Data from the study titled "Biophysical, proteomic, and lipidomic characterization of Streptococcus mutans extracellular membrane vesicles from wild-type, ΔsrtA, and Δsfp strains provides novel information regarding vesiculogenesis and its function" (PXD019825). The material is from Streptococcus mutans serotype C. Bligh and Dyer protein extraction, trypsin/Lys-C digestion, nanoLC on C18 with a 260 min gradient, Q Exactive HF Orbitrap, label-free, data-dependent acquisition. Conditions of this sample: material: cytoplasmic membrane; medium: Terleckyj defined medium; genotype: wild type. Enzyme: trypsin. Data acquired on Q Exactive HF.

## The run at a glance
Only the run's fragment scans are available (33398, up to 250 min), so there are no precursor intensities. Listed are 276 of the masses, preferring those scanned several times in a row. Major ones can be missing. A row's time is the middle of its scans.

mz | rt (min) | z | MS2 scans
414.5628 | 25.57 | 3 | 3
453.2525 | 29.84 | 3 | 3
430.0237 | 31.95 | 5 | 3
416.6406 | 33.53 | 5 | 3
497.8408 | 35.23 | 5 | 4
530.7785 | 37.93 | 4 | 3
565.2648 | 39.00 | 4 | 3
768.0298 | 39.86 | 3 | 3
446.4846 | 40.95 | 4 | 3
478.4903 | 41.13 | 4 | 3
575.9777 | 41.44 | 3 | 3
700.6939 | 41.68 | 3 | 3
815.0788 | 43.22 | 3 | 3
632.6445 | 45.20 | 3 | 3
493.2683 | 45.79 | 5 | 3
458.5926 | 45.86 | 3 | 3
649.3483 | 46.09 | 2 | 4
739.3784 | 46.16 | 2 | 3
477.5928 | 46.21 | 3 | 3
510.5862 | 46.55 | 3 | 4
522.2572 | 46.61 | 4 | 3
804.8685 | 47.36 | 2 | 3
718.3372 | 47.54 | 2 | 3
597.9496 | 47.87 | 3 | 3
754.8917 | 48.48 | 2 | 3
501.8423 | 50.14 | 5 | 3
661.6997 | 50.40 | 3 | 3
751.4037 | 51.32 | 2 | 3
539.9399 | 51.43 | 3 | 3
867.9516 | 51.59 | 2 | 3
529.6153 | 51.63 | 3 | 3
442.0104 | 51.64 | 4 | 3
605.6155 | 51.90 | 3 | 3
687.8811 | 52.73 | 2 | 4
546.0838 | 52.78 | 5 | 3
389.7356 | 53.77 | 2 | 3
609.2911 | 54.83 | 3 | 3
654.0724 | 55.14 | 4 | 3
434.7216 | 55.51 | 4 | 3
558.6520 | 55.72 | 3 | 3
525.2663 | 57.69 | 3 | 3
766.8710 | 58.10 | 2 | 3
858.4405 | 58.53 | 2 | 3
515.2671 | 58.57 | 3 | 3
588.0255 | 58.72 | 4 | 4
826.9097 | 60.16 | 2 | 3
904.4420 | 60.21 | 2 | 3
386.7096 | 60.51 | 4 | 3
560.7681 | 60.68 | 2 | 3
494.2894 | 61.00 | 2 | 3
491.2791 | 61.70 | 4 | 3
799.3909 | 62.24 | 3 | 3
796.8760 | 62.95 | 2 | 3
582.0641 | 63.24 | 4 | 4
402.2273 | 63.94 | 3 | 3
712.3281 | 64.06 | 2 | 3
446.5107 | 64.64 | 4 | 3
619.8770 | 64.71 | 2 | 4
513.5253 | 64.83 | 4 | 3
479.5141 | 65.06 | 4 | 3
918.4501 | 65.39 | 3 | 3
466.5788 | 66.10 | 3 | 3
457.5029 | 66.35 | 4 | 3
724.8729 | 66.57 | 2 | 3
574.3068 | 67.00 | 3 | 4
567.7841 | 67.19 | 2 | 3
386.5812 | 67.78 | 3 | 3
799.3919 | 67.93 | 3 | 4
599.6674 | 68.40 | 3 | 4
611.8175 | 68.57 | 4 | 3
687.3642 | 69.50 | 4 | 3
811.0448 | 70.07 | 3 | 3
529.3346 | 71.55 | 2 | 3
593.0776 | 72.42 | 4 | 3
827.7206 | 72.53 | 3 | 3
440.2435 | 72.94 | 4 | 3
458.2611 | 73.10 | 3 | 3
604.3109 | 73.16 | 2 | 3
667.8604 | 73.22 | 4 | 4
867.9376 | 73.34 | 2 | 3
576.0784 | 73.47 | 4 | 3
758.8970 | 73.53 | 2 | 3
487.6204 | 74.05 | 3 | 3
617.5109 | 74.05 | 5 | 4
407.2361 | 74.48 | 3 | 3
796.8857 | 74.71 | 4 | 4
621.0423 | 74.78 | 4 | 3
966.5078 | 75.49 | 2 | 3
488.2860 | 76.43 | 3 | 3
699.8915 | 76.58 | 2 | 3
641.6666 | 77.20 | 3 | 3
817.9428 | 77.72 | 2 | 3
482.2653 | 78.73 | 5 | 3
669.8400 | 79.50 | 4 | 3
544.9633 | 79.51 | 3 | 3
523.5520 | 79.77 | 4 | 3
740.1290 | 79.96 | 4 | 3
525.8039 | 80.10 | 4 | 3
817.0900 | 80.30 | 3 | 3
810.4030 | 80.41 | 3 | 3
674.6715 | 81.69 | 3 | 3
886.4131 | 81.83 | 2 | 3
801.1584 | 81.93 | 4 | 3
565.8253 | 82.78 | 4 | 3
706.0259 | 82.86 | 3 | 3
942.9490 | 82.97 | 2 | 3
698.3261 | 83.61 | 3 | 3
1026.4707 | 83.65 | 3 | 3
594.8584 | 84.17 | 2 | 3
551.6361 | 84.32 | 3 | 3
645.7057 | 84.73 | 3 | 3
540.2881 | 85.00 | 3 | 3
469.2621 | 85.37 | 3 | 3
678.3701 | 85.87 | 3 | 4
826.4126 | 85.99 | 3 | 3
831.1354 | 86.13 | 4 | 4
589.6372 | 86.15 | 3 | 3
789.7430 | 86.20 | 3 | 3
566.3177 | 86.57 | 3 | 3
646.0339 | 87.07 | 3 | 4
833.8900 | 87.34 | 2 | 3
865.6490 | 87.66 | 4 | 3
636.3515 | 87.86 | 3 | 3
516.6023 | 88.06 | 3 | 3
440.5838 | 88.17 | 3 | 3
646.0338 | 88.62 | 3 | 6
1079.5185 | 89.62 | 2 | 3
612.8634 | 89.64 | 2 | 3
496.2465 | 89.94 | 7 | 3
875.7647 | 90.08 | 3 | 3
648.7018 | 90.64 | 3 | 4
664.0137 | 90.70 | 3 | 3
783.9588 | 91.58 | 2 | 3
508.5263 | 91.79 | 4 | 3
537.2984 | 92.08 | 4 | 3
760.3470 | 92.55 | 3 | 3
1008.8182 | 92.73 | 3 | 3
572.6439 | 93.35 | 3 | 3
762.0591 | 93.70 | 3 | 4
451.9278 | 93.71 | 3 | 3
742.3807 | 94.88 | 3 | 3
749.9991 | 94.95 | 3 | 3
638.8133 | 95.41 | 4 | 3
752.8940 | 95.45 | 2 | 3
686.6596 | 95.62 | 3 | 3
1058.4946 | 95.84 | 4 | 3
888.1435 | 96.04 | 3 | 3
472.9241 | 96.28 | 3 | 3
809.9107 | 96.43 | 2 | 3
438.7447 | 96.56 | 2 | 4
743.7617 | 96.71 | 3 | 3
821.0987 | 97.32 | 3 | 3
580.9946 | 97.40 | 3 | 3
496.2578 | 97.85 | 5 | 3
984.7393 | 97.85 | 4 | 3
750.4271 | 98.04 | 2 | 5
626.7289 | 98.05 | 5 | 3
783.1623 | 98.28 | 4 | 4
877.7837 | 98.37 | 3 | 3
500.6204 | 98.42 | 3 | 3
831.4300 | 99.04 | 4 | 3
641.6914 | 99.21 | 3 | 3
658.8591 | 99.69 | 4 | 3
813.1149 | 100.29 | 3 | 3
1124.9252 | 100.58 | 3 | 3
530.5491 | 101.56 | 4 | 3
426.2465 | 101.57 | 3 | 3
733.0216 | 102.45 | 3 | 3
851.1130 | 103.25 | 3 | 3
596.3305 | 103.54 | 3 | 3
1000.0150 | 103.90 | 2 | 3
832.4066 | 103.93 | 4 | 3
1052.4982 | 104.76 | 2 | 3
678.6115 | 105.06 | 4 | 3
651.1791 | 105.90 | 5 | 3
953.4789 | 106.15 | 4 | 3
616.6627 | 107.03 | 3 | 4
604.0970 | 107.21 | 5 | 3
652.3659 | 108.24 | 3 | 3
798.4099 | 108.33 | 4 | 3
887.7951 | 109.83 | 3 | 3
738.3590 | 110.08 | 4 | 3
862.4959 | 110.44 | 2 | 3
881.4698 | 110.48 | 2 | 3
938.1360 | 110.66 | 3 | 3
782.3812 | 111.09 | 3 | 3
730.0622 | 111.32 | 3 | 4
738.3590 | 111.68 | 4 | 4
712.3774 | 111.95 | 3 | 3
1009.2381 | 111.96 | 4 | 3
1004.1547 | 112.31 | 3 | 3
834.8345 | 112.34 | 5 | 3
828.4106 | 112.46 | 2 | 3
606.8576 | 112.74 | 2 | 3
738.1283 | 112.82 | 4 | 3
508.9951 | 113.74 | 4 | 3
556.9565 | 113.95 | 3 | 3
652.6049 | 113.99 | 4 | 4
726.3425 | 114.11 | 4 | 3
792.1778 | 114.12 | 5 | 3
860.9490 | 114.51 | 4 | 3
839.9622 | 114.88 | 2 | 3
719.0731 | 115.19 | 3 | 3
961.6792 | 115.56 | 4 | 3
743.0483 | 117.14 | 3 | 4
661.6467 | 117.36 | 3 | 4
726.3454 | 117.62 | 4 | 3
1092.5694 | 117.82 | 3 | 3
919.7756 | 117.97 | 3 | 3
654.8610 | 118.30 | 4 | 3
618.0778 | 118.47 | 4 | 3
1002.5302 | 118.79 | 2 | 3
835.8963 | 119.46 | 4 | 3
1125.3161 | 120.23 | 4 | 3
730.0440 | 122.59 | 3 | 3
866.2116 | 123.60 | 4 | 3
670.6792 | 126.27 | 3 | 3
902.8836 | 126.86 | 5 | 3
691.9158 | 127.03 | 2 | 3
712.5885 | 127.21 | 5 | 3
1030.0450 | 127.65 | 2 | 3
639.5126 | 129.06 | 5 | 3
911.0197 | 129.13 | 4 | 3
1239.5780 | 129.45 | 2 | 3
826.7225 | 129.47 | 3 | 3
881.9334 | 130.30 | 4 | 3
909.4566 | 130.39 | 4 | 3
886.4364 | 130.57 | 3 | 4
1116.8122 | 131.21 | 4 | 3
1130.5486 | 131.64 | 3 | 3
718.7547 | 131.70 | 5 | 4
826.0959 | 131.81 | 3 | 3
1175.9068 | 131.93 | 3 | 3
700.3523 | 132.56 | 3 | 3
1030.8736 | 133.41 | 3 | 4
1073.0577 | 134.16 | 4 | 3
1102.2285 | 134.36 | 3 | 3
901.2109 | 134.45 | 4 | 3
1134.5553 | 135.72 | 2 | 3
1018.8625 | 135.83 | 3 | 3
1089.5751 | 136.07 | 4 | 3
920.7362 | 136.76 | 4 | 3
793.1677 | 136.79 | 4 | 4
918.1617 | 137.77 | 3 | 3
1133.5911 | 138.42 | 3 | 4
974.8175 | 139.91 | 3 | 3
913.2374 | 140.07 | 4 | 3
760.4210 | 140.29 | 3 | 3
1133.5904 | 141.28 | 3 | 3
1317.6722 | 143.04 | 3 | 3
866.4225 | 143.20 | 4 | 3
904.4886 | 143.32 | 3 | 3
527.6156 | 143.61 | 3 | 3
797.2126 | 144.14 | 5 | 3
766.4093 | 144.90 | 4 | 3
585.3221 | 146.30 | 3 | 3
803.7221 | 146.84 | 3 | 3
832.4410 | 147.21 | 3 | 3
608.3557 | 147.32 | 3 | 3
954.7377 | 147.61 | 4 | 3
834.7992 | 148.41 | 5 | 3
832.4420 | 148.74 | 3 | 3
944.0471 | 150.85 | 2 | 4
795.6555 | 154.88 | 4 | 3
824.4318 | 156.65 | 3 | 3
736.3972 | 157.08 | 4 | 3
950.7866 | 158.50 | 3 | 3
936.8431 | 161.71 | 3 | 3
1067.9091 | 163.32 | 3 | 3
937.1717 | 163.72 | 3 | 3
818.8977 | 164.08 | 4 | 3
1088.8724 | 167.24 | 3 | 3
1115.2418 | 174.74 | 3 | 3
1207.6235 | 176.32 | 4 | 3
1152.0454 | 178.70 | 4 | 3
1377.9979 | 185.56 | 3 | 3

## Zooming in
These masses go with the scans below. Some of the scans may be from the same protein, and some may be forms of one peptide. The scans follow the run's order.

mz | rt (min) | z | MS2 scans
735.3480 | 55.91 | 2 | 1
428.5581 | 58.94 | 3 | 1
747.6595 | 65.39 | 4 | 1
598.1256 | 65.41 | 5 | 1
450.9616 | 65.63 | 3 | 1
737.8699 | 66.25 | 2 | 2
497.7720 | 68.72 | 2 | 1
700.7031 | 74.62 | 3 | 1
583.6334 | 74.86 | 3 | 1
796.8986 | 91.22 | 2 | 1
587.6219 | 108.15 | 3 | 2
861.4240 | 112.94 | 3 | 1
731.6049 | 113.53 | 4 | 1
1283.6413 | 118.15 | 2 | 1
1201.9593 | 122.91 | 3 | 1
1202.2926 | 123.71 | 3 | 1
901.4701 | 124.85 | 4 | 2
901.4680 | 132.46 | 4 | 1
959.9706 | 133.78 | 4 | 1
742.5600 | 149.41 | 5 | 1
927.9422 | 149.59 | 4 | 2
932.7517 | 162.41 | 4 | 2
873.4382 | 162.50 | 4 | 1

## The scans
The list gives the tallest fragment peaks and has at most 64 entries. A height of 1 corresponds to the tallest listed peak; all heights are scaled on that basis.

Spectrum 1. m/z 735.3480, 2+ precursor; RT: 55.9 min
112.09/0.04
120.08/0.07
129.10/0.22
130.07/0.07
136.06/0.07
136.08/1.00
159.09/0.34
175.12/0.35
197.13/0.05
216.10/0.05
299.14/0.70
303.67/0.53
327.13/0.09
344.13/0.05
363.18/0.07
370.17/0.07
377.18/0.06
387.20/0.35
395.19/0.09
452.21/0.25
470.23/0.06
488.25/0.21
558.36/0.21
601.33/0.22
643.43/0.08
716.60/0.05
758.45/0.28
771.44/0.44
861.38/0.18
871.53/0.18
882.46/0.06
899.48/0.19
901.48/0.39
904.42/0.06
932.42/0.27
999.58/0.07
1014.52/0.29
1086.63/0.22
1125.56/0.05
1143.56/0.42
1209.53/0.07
Interpreted peaks:
175.12  y1 +R
387.20  y3 +PD
488.25  y4 +T
601.33  y5 +L
771.44  y7 +GL
1014.52  y9 +DQ
1143.56  y10 +E
327.13  b2 +YY
370.17  y3-NH3
882.46  y8-NH3
1125.56  y10-H2O
299.14  a2
112.09  imm R-NH3
136.08  imm Y
First choice: YYEDQGLLTPDR
ID confidence: 0.99
Another precursor seems to contribute: SRMQTQEAWSQIDVQLKR/3 at m/z 735.38, with y5 643.43, y6 758.45, b7 861.38, y7 871.53, b8 932.42, y9 1086.63

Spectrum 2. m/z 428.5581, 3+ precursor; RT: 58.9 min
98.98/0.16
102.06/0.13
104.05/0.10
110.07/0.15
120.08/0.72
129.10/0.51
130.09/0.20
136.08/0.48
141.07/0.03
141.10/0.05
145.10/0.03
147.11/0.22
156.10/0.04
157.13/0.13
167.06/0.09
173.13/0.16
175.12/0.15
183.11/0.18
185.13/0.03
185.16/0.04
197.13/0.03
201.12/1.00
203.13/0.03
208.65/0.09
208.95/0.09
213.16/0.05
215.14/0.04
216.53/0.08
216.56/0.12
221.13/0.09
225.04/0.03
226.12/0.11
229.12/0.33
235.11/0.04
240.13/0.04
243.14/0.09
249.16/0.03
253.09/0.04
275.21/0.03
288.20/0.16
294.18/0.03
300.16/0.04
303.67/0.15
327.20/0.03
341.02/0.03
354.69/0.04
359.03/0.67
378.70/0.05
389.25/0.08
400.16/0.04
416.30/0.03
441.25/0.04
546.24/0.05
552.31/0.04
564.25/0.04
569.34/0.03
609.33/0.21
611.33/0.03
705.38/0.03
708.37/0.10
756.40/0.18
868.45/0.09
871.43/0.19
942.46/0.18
Interpreted peaks:
147.11  y1 +K
275.21  y2 +K
389.25  y3 +N
552.31  y4 +Y
609.33  y5 +G
756.40  y6 +F
378.70  y6^2
871.43  y7 +D
942.46  y8 +A
229.12  b2 +LD
129.10  y1-H2O
130.09  y1-NH3
201.12  a2
157.13  internal-LA-CO
185.13  internal-LA
243.14  internal-NK
300.16  internal-DLA
120.08  imm F
136.08  imm Y
First choice: LDLADFGYNKK
ID confidence: 0.99

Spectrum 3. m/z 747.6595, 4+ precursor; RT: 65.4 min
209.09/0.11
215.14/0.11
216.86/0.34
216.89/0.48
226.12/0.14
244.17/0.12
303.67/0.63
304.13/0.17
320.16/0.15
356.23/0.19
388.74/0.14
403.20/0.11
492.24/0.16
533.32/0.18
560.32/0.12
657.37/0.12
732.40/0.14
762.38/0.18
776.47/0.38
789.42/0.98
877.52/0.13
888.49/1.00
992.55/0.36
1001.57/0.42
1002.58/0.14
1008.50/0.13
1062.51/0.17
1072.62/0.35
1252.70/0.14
Interpreted peaks:
244.17  y2 +PK
776.47  y7
388.74  y7^2
877.52  y8 +T
992.55  y9 +D
1252.70  y11 +FI
356.23  b3 +NKI
657.37  b6 +MGI
226.12  b2-NH3
533.32  internal-PGIHK
First choice: NKIMGIYTTDKEQIVFIDTPGIHKPK at M+1
ID confidence: 0.85
Alternative assignments: another sequence or form (0.15)

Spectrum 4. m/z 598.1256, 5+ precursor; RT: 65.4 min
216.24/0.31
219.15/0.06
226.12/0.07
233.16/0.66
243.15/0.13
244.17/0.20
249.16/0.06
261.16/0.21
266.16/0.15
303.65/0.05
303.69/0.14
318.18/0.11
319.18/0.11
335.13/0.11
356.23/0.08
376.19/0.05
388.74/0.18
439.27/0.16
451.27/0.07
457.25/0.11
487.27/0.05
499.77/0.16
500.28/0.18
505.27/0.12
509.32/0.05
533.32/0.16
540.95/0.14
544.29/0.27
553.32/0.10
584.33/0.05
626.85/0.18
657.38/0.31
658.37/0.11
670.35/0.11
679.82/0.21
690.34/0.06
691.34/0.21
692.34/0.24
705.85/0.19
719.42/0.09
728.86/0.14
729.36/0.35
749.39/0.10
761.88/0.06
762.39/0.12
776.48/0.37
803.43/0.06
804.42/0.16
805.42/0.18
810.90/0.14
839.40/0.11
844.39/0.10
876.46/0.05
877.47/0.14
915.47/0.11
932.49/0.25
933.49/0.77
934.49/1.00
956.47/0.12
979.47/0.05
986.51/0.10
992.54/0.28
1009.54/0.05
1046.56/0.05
Interpreted peaks:
244.17  y2 +PK
509.32  y4 +HK
776.48  y7 +PGI
388.74  y7^2
439.27  y8^2 +T
992.54  y9 +D
553.32  y10^2 +I
626.85  y11^2 +F
451.27  y12^3 +V
243.15  b2 +NK
356.23  b3 +I
487.27  b4 +M
544.29  b5 +G
657.38  b6 +I
761.88  b13^2
226.12  b2-NH3
932.49  b16-H2O^2
376.19  internal-FID
533.32  internal-PGIHK
First choice: NKIMGIYTTDKEQIVFIDTPGIHKPK
ID confidence: 0.99

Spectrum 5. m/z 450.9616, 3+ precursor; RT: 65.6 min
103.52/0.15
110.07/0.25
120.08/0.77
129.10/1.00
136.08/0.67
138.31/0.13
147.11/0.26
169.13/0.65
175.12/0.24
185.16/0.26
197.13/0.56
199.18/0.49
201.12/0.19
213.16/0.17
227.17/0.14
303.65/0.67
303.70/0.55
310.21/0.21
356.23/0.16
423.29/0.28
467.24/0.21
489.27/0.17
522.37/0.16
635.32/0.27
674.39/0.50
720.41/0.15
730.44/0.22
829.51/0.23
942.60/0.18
Interpreted peaks:
147.11  y1 +K
730.44  y6
829.51  y7 +V
942.60  y8 +L
197.13  b2 +VP
522.37  b5 +VIL
129.10  y1-H2O
169.13  a2
310.21  internal-PVI
356.23  internal-INK
423.29  internal-PVIL
First choice: VPVILVINKIDK
ID confidence: 0.90

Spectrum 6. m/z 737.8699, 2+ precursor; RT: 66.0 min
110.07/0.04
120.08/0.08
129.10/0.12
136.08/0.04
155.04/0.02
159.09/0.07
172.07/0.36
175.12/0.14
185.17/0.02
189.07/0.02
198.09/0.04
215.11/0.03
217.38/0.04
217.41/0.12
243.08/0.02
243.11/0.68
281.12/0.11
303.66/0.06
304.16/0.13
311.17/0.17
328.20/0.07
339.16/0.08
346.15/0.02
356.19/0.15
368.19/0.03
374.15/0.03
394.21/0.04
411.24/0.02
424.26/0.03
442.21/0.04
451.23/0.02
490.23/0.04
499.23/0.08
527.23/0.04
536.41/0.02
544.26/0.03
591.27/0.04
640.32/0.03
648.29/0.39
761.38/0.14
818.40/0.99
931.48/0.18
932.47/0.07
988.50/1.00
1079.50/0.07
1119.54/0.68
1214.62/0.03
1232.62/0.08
Interpreted peaks:
175.12  y1 +R
304.16  y2 +E
490.23  y4 +GE
591.27  y5 +T
648.29  y6 +G
761.38  y7 +I
818.40  y8 +G
931.48  y9 +I
988.50  y10 +G
1119.54  y11 +M
1232.62  y12 +L
172.07  b2 +GN
243.11  b3 +A
356.19  b4 +L
544.26  b6 +MG
1214.62  y12-H2O
155.04  b2-NH3
339.16  b4-NH3
527.23  b6-NH3
215.11  a3
328.20  a4
189.07  internal-MG
First choice: GNALMGIGIGTGEER
ID confidence: 0.99

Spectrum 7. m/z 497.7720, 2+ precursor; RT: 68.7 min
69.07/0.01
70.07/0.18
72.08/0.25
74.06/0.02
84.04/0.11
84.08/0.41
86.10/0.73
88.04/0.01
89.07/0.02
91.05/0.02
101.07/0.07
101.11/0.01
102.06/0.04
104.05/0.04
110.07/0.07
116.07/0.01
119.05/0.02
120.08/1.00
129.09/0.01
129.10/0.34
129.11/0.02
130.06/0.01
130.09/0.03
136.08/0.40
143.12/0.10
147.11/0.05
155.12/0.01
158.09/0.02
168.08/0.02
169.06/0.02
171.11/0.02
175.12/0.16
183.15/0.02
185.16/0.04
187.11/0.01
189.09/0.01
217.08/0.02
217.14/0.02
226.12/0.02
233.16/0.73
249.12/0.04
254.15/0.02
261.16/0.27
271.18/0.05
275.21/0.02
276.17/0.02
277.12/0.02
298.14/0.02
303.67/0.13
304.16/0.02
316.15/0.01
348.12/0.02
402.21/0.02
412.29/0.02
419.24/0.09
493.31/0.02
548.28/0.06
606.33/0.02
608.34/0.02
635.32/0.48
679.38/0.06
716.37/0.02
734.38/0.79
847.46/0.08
Interpreted peaks:
175.12  y1 +R
419.24  y3 +MI
548.28  y4 +E
635.32  y5 +S
734.38  y6 +V
847.46  y7 +L
261.16  b2 +FL
158.09  y1-NH3
271.18  y2-NH3
402.21  y3-NH3
716.37  y6-H2O
233.16  a2
187.11  internal-VS
189.09  internal-SE-CO
217.08  internal-SE
298.14  internal-VSE-H2O
316.15  internal-VSE
348.12  internal-SEM
72.08  imm V
84.04  imm E-H2O
86.10  imm L/I
102.06  imm E
104.05  imm M
120.08  imm F
129.11  imm R
First choice: FLVSEMIR
ID confidence: 0.99

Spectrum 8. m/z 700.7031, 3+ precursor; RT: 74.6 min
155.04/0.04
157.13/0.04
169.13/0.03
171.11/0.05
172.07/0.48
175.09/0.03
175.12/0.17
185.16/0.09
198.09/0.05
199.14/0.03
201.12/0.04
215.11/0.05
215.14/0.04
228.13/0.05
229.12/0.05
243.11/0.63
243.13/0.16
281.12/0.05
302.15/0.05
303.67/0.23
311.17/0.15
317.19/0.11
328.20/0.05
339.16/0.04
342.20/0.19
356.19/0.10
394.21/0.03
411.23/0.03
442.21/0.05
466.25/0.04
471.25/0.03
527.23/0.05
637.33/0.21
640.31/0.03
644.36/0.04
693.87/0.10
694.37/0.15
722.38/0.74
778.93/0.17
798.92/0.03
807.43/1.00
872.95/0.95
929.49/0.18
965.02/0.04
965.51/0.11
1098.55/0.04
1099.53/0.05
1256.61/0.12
Compared with scan 6, the neutral mass is about 625.36 Da heavier. Recurring here: scan 6's b2, b3, b4 and y1.
Interpreted peaks:
175.12  y1 +R
317.19  y3 +AA
637.33  y12^2
693.87  y13^2 +I
722.38  y14^2 +G
778.93  y15^2 +I
807.43  y16^2 +G
872.95  y17^2 +M
929.49  y18^2 +L
965.02  y19^2 +A
172.07  b2 +GN
243.11  b3 +A
356.19  b4 +L
1098.55  y10-NH3
798.92  y16-NH3^2
155.04  b2-NH3
339.16  b4-NH3
527.23  b6-NH3
640.31  b7-NH3
215.11  a3
328.20  a4
171.11  internal-GI
199.14  internal-VV
201.12  internal-VE-CO
228.13  internal-GIG
229.12  internal-VE
302.15  internal-LMG
First choice: GNALMGIGIGTGEERVVEAAR
ID confidence: 0.99

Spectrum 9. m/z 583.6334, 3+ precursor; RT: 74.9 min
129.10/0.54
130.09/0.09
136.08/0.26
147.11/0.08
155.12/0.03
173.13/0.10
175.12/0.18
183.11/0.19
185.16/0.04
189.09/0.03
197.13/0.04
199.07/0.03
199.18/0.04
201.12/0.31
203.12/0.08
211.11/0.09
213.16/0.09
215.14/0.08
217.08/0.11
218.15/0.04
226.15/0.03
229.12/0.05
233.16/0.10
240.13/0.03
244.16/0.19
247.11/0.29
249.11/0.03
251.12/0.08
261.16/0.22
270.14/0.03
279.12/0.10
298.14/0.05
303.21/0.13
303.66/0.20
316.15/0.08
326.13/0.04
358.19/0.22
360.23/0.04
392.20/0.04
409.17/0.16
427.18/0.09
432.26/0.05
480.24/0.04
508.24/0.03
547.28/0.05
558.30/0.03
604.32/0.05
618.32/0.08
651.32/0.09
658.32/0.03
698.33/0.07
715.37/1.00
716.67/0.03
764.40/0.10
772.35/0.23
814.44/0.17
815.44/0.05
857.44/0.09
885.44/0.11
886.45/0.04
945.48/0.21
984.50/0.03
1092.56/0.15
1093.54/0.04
Interpreted peaks:
175.12  y1 +R
303.21  y2 +K
432.26  y3 +E
547.28  y4 +D
618.32  y5 +A
715.37  y6 +P
358.19  y6^2
814.44  y7 +V
945.48  y8 +M
1092.56  y9 +F
229.12  b2 +EV
211.11  b2-H2O
326.13  b3-H2O
427.18  b4-H2O
201.12  a2
316.15  a3
360.23  internal-VLF
392.20  internal-LFM
First choice: EVDTVLFMVPADEKR
ID confidence: 0.99

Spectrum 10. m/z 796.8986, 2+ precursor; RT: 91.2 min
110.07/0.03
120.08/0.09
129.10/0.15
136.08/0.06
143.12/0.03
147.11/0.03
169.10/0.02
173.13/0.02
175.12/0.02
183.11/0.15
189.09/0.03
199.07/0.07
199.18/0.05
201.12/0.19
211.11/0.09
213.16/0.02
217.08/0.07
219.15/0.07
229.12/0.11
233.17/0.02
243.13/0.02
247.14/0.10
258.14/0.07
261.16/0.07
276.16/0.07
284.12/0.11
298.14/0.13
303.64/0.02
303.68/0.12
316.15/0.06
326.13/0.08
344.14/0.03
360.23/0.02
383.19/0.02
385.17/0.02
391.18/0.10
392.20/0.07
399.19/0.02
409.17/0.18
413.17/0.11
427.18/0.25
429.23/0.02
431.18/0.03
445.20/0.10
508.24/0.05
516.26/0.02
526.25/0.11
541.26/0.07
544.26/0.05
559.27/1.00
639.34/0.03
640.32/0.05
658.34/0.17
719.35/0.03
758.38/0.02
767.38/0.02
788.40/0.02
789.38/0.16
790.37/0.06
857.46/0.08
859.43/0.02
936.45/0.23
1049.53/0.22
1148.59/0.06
Compared with scan 9, this peptide measures about 156.10 Da lighter. Shared peaks include that scan's b2. Shifted by that mass: that scan's y2 to 147.11 (y1 here), y3 to 276.16 (y2 here), y4 to 391.18 (y3 here), y6 to 559.27 (y5 here), y7 to 658.34 (y6 here).
Interpreted peaks:
147.11  y1 +K
276.16  y2 +E
391.18  y3 +D
559.27  y5 +PA
658.34  y6 +V
789.38  y7 +M
936.45  y8 +F
1049.53  y9 +L
229.12  b2 +EV
344.14  b3 +D
445.20  b4 +T
544.26  b5 +V
129.10  y1-H2O
258.14  y2-H2O
541.26  y5-H2O
640.32  y6-H2O
516.26  y9-H2O^2
211.11  b2-H2O
326.13  b3-H2O
427.18  b4-H2O
526.25  b5-H2O
639.34  b6-H2O
201.12  a2
316.15  a3
169.10  internal-PA
189.09  internal-DT-CO
199.07  internal-DT-H2O
213.16  internal-VL
217.08  internal-DT
233.17  internal-LF-CO
261.16  internal-LF
284.12  internal-PAD
360.23  internal-VLF
392.20  internal-LFM
413.17  internal-PADE
429.23  internal-DTVL
120.08  imm F
First choice: EVDTVLFMVPADEK
ID confidence: 0.99

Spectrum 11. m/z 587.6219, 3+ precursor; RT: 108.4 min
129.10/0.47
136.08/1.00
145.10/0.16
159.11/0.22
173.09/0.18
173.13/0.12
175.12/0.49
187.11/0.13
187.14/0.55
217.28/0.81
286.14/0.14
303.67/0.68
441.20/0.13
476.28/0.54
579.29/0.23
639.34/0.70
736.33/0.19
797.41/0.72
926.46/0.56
Interpreted peaks:
175.12  y1 +R
476.28  y4 +STL
639.34  y5 +Y
797.41  y7 +SA
926.46  y8 +E
173.09  b2 +TA
736.33  b7
145.10  a2
286.14  internal-LGD
136.08  imm Y
First choice: TALGDFMVESAYSTLR
ID confidence: 0.90

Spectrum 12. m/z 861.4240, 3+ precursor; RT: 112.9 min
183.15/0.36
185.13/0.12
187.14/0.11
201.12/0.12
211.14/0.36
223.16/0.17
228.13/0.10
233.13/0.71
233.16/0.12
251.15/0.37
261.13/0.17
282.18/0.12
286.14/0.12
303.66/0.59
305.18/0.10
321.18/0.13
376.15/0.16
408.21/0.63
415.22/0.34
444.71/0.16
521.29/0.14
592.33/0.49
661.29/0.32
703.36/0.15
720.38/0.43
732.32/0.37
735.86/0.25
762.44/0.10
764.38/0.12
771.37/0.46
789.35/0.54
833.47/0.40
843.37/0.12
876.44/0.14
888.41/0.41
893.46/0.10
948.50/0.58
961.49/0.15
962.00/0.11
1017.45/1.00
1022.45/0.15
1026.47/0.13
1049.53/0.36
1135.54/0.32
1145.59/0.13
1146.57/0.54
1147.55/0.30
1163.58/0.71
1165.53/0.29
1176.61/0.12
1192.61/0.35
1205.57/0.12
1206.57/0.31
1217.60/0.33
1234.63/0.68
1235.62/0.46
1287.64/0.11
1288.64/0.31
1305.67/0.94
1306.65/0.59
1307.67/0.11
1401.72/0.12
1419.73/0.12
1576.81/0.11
Interpreted peaks:
321.18  y3 +SSK
408.21  y4 +S
521.29  y5 +L
592.33  y6 +A
720.38  y7 +Q
833.47  y8 +I
948.50  y9 +D
1049.53  y10 +T
1163.58  y11 +N
1234.63  y12 +A
1305.67  y13 +A
961.49  y19^2
261.13  b2 +M[Oxidation]I
376.15  b3 +D
661.29  b6 +EGV
732.32  b7 +A
789.35  b8 +G
888.41  b9 +V
1017.45  b10 +E
703.36  y7-NH3
1145.59  y11-H2O
1146.57  y11-NH3
1217.60  y12-NH3
1287.64  y13-H2O
1288.64  y13-NH3
1401.72  y14-NH3
233.13  a2
185.13  internal-IA
201.12  internal-LS
228.13  internal-GVA
286.14  internal-EGV
First choice: M[Oxidation]IDEGVAGVEFIAANTDIQALSSSK
ID confidence: 0.99

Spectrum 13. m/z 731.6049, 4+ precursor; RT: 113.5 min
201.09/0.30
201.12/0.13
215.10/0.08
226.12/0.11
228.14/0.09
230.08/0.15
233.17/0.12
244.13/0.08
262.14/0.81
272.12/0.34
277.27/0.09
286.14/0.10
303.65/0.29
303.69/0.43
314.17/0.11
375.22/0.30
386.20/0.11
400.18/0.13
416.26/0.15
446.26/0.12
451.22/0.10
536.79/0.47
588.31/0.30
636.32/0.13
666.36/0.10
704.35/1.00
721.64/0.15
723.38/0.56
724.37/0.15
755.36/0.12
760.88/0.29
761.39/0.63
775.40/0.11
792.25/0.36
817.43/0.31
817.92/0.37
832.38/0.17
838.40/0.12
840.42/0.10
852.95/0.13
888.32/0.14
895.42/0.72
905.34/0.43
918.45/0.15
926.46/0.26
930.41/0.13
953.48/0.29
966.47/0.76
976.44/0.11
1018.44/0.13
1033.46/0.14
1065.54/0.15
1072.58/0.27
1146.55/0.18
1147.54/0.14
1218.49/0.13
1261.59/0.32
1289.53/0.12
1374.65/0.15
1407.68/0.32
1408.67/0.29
Interpreted peaks: nothing assigned
First choice: not identified

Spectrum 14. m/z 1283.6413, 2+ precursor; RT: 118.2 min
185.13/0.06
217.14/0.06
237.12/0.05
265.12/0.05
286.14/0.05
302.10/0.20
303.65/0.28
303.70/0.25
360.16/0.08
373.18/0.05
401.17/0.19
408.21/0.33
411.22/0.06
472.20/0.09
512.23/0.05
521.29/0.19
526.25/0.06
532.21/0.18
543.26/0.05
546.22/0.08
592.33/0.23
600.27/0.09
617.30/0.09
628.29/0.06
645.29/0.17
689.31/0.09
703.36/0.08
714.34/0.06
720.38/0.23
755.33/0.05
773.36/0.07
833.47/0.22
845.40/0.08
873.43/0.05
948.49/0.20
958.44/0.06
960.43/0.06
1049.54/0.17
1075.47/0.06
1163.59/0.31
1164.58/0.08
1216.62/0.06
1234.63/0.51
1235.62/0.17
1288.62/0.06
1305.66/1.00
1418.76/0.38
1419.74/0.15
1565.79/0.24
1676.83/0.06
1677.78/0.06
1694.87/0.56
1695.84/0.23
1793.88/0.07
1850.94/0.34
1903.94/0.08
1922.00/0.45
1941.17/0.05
Compared with scan 12, the neutral mass is about 15.98 Da lighter. The peaks in common include scan 12's y6, y7, y8, y9, y10, y11, y12 and y13. Shifted by that mass: that scan's b8 to 773.36.
Interpreted peaks:
408.21  y4
521.29  y5 +L
592.33  y6 +A
720.38  y7 +Q
833.47  y8 +I
948.49  y9 +D
1049.54  y10 +T
1163.59  y11 +N
1234.63  y12 +A
1305.66  y13 +A
1418.76  y14 +I
1565.79  y15 +F
1694.87  y16 +E
1850.94  y18 +GV
1922.00  y19 +A
360.16  b3 +MID
546.22  b5 +EG
645.29  b6 +V
773.36  b8 +AG
703.36  y7-NH3
1216.62  y12-H2O
1288.62  y13-NH3
1676.83  y16-H2O
1903.94  y19-H2O
755.33  b8-H2O
217.14  a2
185.13  internal-IA
286.14  internal-EGV
302.10  internal-DEG
401.17  internal-DEGV
First choice: MIDEGVAGVEFIAANTDIQALSSSK
ID confidence: 0.99

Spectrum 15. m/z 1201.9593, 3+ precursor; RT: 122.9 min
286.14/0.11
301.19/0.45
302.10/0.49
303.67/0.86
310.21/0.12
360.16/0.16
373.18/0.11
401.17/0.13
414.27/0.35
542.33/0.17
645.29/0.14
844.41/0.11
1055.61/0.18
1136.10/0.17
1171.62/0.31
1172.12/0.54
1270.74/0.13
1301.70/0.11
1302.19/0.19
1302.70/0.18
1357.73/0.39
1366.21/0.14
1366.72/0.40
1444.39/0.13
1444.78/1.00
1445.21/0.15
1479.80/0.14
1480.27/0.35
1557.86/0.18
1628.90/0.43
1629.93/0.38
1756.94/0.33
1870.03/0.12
Interpreted peaks:
301.19  y3 +GPK
414.27  y4 +L
542.33  y5 +Q
1055.61  y10
1270.74  y12 +SK
1444.78  y14 +SS
1557.86  y15 +L
1628.90  y16 +A
1870.03  y18 +IQ
1136.10  y22^2
1171.62  y23^2 +A
1301.70  y25^2 +FI
1366.21  y26^2 +E
1479.80  y29^2 +AGV
360.16  b3 +MID
645.29  b6 +EGV
1357.73  y26-NH3^2
286.14  internal-EGV
302.10  internal-DEG
401.17  internal-DEGV
1172.12  y23^2 M+1
1366.72  y26^2 M+1
First choice: MIDEGVAGVEFIAANTDIQALSSSKAETVIQLGPK at M+1
ID confidence: 0.85
Alternative assignments: another sequence or form (0.15)

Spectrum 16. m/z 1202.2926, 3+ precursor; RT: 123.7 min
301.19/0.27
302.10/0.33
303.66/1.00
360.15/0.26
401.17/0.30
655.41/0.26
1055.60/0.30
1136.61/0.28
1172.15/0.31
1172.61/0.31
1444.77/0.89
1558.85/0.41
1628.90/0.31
Interpreted peaks:
301.19  y3 +GPK
655.41  y6 +IQL
1055.60  y10
1444.77  y14
1628.90  y16 +AL
360.15  b3 +MID
401.17  internal-DEGV
First choice: MIDEGVAGVEFIAANTDIQALSSSKAETVIQLGPK at M+2
ID confidence: 0.50
Alternative assignments: MIDEGVAGVEFIAAN[Deamidated]TDIQALSSSKAETVIQLGPK at M+1 (0.10); another sequence or form (0.40)
The extra dalton could be deamidation or an isotope peak.

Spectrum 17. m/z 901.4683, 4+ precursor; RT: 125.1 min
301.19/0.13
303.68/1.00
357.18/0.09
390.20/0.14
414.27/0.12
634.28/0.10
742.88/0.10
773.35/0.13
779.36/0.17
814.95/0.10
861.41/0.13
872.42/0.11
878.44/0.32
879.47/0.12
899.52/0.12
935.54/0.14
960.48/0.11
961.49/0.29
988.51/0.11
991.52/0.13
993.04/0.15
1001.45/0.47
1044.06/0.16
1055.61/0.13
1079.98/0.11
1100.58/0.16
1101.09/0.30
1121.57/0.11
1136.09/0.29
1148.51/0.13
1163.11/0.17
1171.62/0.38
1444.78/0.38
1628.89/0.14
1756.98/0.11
Relative to scan 14, this peptide measures about 1036.58 Da heavier. The peaks in common include scan 14's b8. Shifted by that mass: that scan's y4 to 1444.78 (y14 here), y6 to 1628.89 (y16 here), y7 to 1756.98 (y17 here).
Interpreted peaks:
301.19  y3 +GPK
414.27  y4 +L
1055.61  y10
1444.78  y14
1628.89  y16 +AL
814.95  y16^2
1756.98  y17 +Q
935.54  y18^2 +I
993.04  y19^2 +D
1100.58  y21^2 +NT
1136.09  y22^2 +A
1171.62  y23^2 +A
773.35  b8
872.42  b9 +V
1001.45  b10 +E
1148.51  b11 +F
1163.11  y23-NH3^2
390.20  internal-SSSK
First choice: MIDEGVAGVEFIAANTDIQALSSSKAETVIQLGPK
ID confidence: 0.90

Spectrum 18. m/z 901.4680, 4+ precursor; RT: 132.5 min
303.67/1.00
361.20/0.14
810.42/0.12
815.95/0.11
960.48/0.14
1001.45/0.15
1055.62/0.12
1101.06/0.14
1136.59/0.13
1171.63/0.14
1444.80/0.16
Same precursor as scan 17, but 7 min later. Shared peaks include scan 17's b10, y10, y14 and y23^2.
Interpreted peaks:
1055.62  y10
1444.80  y14
1171.63  y23^2
1001.45  b10
First choice: MIDEGVAGVEFIAANTDIQALSSSKAETVIQLGPK
ID confidence: 0.60
Alternative assignments: another sequence or form (0.40)

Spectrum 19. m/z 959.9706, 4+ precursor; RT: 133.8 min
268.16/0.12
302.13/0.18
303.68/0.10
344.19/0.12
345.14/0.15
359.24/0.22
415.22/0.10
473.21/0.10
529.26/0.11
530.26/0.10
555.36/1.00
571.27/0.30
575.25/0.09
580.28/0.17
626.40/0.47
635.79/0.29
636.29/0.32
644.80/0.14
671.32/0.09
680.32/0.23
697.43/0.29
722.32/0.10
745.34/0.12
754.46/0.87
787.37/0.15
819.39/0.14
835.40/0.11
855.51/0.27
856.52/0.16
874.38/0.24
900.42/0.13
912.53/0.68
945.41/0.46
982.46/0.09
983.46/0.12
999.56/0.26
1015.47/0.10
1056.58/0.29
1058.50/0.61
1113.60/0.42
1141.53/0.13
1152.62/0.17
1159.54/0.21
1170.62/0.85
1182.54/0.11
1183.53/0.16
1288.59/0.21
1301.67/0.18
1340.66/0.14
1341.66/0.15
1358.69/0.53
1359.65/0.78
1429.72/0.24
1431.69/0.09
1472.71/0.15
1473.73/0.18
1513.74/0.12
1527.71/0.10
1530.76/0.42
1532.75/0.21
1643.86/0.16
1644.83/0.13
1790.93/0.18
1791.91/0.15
Interpreted peaks:
359.24  y3 +IAR
555.36  y5 +PV
626.40  y6 +A
697.43  y7 +A
754.46  y8 +G
855.51  y9 +T
912.53  y10 +G
999.56  y11 +S
1056.58  y12 +G
1113.60  y13 +G
1170.62  y14 +G
1301.67  y15 +M
1358.69  y16 +G
1429.72  y17 +A
1530.76  y18 +T
1643.86  y19 +I
1790.93  y20 +F
529.26  b5
745.34  b7 +SE
874.38  b8 +E
945.41  b9 +A
473.21  b9^2
1058.50  b10 +L
1159.54  b11 +T
580.28  b11^2
1288.59  b12 +E
644.80  b12^2
680.32  b13^2 +A
1472.71  b14 +L
787.37  b15^2 +T
1152.62  y14-H2O
1340.66  y16-H2O
1341.66  y16-NH3
1513.74  y18-NH3
1473.73  y32-NH3^2
1141.53  b11-H2O
571.27  b11-H2O^2
635.79  b12-H2O^2
636.29  b12-NH3^2
671.32  b13-H2O^2
900.42  b18-NH3^2
1015.47  b20-NH3^2
268.16  internal-APV
302.13  internal-TEA
345.14  internal-TGAD
415.22  internal-EALT
First choice: KAAEESEEALTEALTGADMVFITAGMGGGSGTGAAPVIAR
ID confidence: 0.99

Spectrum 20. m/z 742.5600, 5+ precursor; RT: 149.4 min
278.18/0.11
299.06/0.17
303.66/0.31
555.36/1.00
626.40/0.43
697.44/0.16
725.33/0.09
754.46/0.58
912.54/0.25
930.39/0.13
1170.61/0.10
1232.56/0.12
Compared with scan 19, the neutral mass is about 128.09 Da lighter. Shared peaks include that scan's y5, y6, y7, y8, y10 and y14. Moved by the same mass: that scan's b10 to 930.39 (b9 here).
Interpreted peaks:
555.36  y5
278.18  y5^2
626.40  y6 +A
697.44  y7 +A
754.46  y8 +G
912.54  y10 +GT
1170.61  y14
930.39  b9
First choice: AAEESEEALTEALTGADMVFITAGMGGGSGTGAAPVIAR
ID confidence: 0.60
Alternative assignments: another sequence or form (0.40)

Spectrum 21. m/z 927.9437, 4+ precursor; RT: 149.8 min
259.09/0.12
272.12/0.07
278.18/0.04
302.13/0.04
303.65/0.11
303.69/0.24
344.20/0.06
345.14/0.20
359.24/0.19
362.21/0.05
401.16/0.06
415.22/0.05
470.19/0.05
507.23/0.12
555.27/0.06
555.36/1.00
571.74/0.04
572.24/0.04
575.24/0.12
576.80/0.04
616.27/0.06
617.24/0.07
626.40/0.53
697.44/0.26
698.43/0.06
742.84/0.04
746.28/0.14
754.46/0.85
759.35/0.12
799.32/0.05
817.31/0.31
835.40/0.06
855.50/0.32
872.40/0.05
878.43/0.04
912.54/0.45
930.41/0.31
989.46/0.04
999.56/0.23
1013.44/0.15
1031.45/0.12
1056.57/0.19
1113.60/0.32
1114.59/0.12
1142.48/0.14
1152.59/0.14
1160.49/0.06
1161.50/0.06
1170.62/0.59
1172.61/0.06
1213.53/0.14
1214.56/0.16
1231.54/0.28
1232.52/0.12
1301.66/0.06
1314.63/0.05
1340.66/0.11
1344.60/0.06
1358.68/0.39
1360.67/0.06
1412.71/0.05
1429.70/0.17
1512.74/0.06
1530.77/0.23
Relative to scan 19, the neutral mass is about 128.11 Da lighter. Shared peaks include scan 19's y11, y12, y13, y14, y15, y16, y17 and y18. Shifted by that mass: that scan's b7 to 617.24 (b6 here), b8 to 746.28 (b7 here), b9 to 817.31 (b8 here), b10 to 930.41 (b9 here), b11 to 1031.45 (b10 here).
Interpreted peaks:
359.24  y3 +IAR
555.36  y5 +PV
278.18  y5^2
626.40  y6 +A
697.44  y7 +A
754.46  y8 +G
855.50  y9 +T
912.54  y10 +G
999.56  y11 +S
1056.57  y12 +G
1113.60  y13 +G
1170.62  y14 +G
1301.66  y15 +M
1358.68  y16 +G
1429.70  y17 +A
1530.77  y18 +T
272.12  b3 +AAE
401.16  b4 +E
617.24  b6 +SE
746.28  b7 +E
817.31  b8 +A
930.41  b9 +L
1031.45  b10 +T
1160.49  b11 +E
1231.54  b12 +A
1344.60  b13 +L
1152.59  y14-H2O
576.80  y14-H2O^2
1340.66  y16-H2O
1412.71  y17-NH3
1512.74  y18-H2O
470.19  b5-H2O
799.32  b8-H2O
1013.44  b10-H2O
1142.48  b11-H2O
1213.53  b12-H2O
259.09  internal-EE
302.13  internal-TEA
344.20  internal-FIT-H2O
345.14  internal-TGAD
362.21  internal-FIT
415.22  internal-EALT
1161.50  b11 M+1
First choice: AAEESEEALTEALTGADMVFITAGMGGGSGTGAAPVIAR
ID confidence: 0.90

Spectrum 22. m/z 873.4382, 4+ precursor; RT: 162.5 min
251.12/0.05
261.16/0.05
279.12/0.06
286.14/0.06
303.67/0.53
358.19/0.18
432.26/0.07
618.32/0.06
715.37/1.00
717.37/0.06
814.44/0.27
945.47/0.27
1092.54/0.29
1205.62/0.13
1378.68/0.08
Relative to scan 9, this peptide measures about 1741.85 Da heavier. Recurring here: scan 9's y3, y5, y6, y6^2, y7, y8 and y9.
Interpreted peaks:
432.26  y3 +EKR
618.32  y5 +AD
715.37  y6 +P
358.19  y6^2
814.44  y7 +V
945.47  y8 +M
1092.54  y9 +F
1205.62  y10 +L
251.12  internal-FM-CO
261.16  internal-LF
279.12  internal-FM
286.14  internal-LGD
First choice: TALGDFMVESAYSTLREVDTVLFMVPADEKR
ID confidence: 0.60
Alternative assignments: another sequence or form (0.40)

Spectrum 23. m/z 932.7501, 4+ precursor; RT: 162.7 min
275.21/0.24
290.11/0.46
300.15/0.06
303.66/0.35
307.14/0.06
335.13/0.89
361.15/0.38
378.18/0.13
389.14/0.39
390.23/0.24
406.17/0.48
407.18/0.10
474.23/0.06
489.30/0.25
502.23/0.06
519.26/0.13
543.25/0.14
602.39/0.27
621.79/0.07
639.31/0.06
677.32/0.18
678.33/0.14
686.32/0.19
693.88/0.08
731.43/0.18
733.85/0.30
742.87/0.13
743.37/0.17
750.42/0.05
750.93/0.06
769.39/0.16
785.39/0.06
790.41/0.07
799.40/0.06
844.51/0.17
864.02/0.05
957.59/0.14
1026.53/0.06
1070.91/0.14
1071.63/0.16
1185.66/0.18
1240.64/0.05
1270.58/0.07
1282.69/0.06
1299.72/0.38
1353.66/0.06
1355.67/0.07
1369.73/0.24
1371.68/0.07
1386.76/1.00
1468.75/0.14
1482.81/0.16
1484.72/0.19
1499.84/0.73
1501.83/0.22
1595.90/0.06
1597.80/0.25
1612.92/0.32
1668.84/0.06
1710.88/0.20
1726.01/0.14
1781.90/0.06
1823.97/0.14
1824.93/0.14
Interpreted peaks:
275.21  y2 +KK
390.23  y3 +D
489.30  y4 +V
602.39  y5 +I
731.43  y6 +E
844.51  y7 +L
957.59  y8 +L
1071.63  y9 +N
1299.72  y11 +NN
1386.76  y12 +S
693.88  y12^2
1499.84  y13 +I
750.42  y13^2
1612.92  y14 +I
1726.01  y15 +L
335.13  b3 +GNY
406.17  b4 +A
519.26  b5 +I
1282.69  y11-NH3
1369.73  y12-NH3
1482.81  y13-NH3
1595.90  y14-NH3
389.14  b4-NH3
502.23  b5-NH3
307.14  a3
378.18  a4
300.15  internal-IEG
First choice: GNYAIEGINELRDEVDTLLIISNNNLLEIVDKK
ID confidence: 0.99

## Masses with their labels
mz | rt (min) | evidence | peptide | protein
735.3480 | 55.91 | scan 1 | YYEDQGLLTPDR | MerR family transcriptional regulator (A0AAX1K1B2)
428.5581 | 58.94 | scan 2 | LDLADFGYNKK | era
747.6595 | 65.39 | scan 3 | NKIMGIYTTDKEQIVFIDTPGIHKPK at M+1 | era
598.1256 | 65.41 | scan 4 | NKIMGIYTTDKEQIVFIDTPGIHKPK | era
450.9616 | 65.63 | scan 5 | VPVILVINKIDK | era
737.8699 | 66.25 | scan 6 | GNALMGIGIGTGEER | ftsZ
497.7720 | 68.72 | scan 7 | FLVSEMIR | era
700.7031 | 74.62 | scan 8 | GNALMGIGIGTGEERVVEAAR | ftsZ
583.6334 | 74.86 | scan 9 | EVDTVLFMVPADEKR | era
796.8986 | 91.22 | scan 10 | EVDTVLFMVPADEK | era
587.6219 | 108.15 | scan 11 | TALGDFMVESAYSTLR | era
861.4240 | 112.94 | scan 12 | M[Oxidation]IDEGVAGVEFIAANTDIQALSSSK | ftsZ
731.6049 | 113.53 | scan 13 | unlabelled | -
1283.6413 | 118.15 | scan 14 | MIDEGVAGVEFIAANTDIQALSSSK | ftsZ
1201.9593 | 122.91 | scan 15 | MIDEGVAGVEFIAANTDIQALSSSKAETVIQLGPK at M+1 | ftsZ
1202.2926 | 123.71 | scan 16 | MIDEGVAGVEFIAANTDIQALSSSKAETVIQLGPK at M+2 (only a guess) | ftsZ, if the peptide is right
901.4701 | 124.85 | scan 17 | MIDEGVAGVEFIAANTDIQALSSSKAETVIQLGPK | ftsZ
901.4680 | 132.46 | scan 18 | MIDEGVAGVEFIAANTDIQALSSSKAETVIQLGPK (uncertain) | ftsZ, if the peptide is right
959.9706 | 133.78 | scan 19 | KAAEESEEALTEALTGADMVFITAGMGGGSGTGAAPVIAR | ftsZ
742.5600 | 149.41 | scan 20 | AAEESEEALTEALTGADMVFITAGMGGGSGTGAAPVIAR (uncertain) | ftsZ, if the peptide is right
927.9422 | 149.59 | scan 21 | AAEESEEALTEALTGADMVFITAGMGGGSGTGAAPVIAR | ftsZ
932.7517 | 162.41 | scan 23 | GNYAIEGINELRDEVDTLLIISNNNLLEIVDKK | ftsZ
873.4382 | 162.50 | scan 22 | TALGDFMVESAYSTLREVDTVLFMVPADEKR (uncertain) | era, if the peptide is right

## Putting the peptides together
- Scans 2, 3, 4, 5, 7, 9, 10 and 11: 7 peptides of GTPase Era (era, P37214). These scans cover residues 42-98, 114-125, 188-195 and 287-297 of its 299 residues. Scan 22 may belong here too.
- Scans 6, 8, 12, 14, 15, 17, 19, 21 and 23: 7 peptides of Cell division protein FtsZ (ftsZ, Q8DVD9). These scans cover residues 31-65, 81-120, 145-177 and 223-243 of its 434 residues. Scans 16, 18 and 20 may belong here too.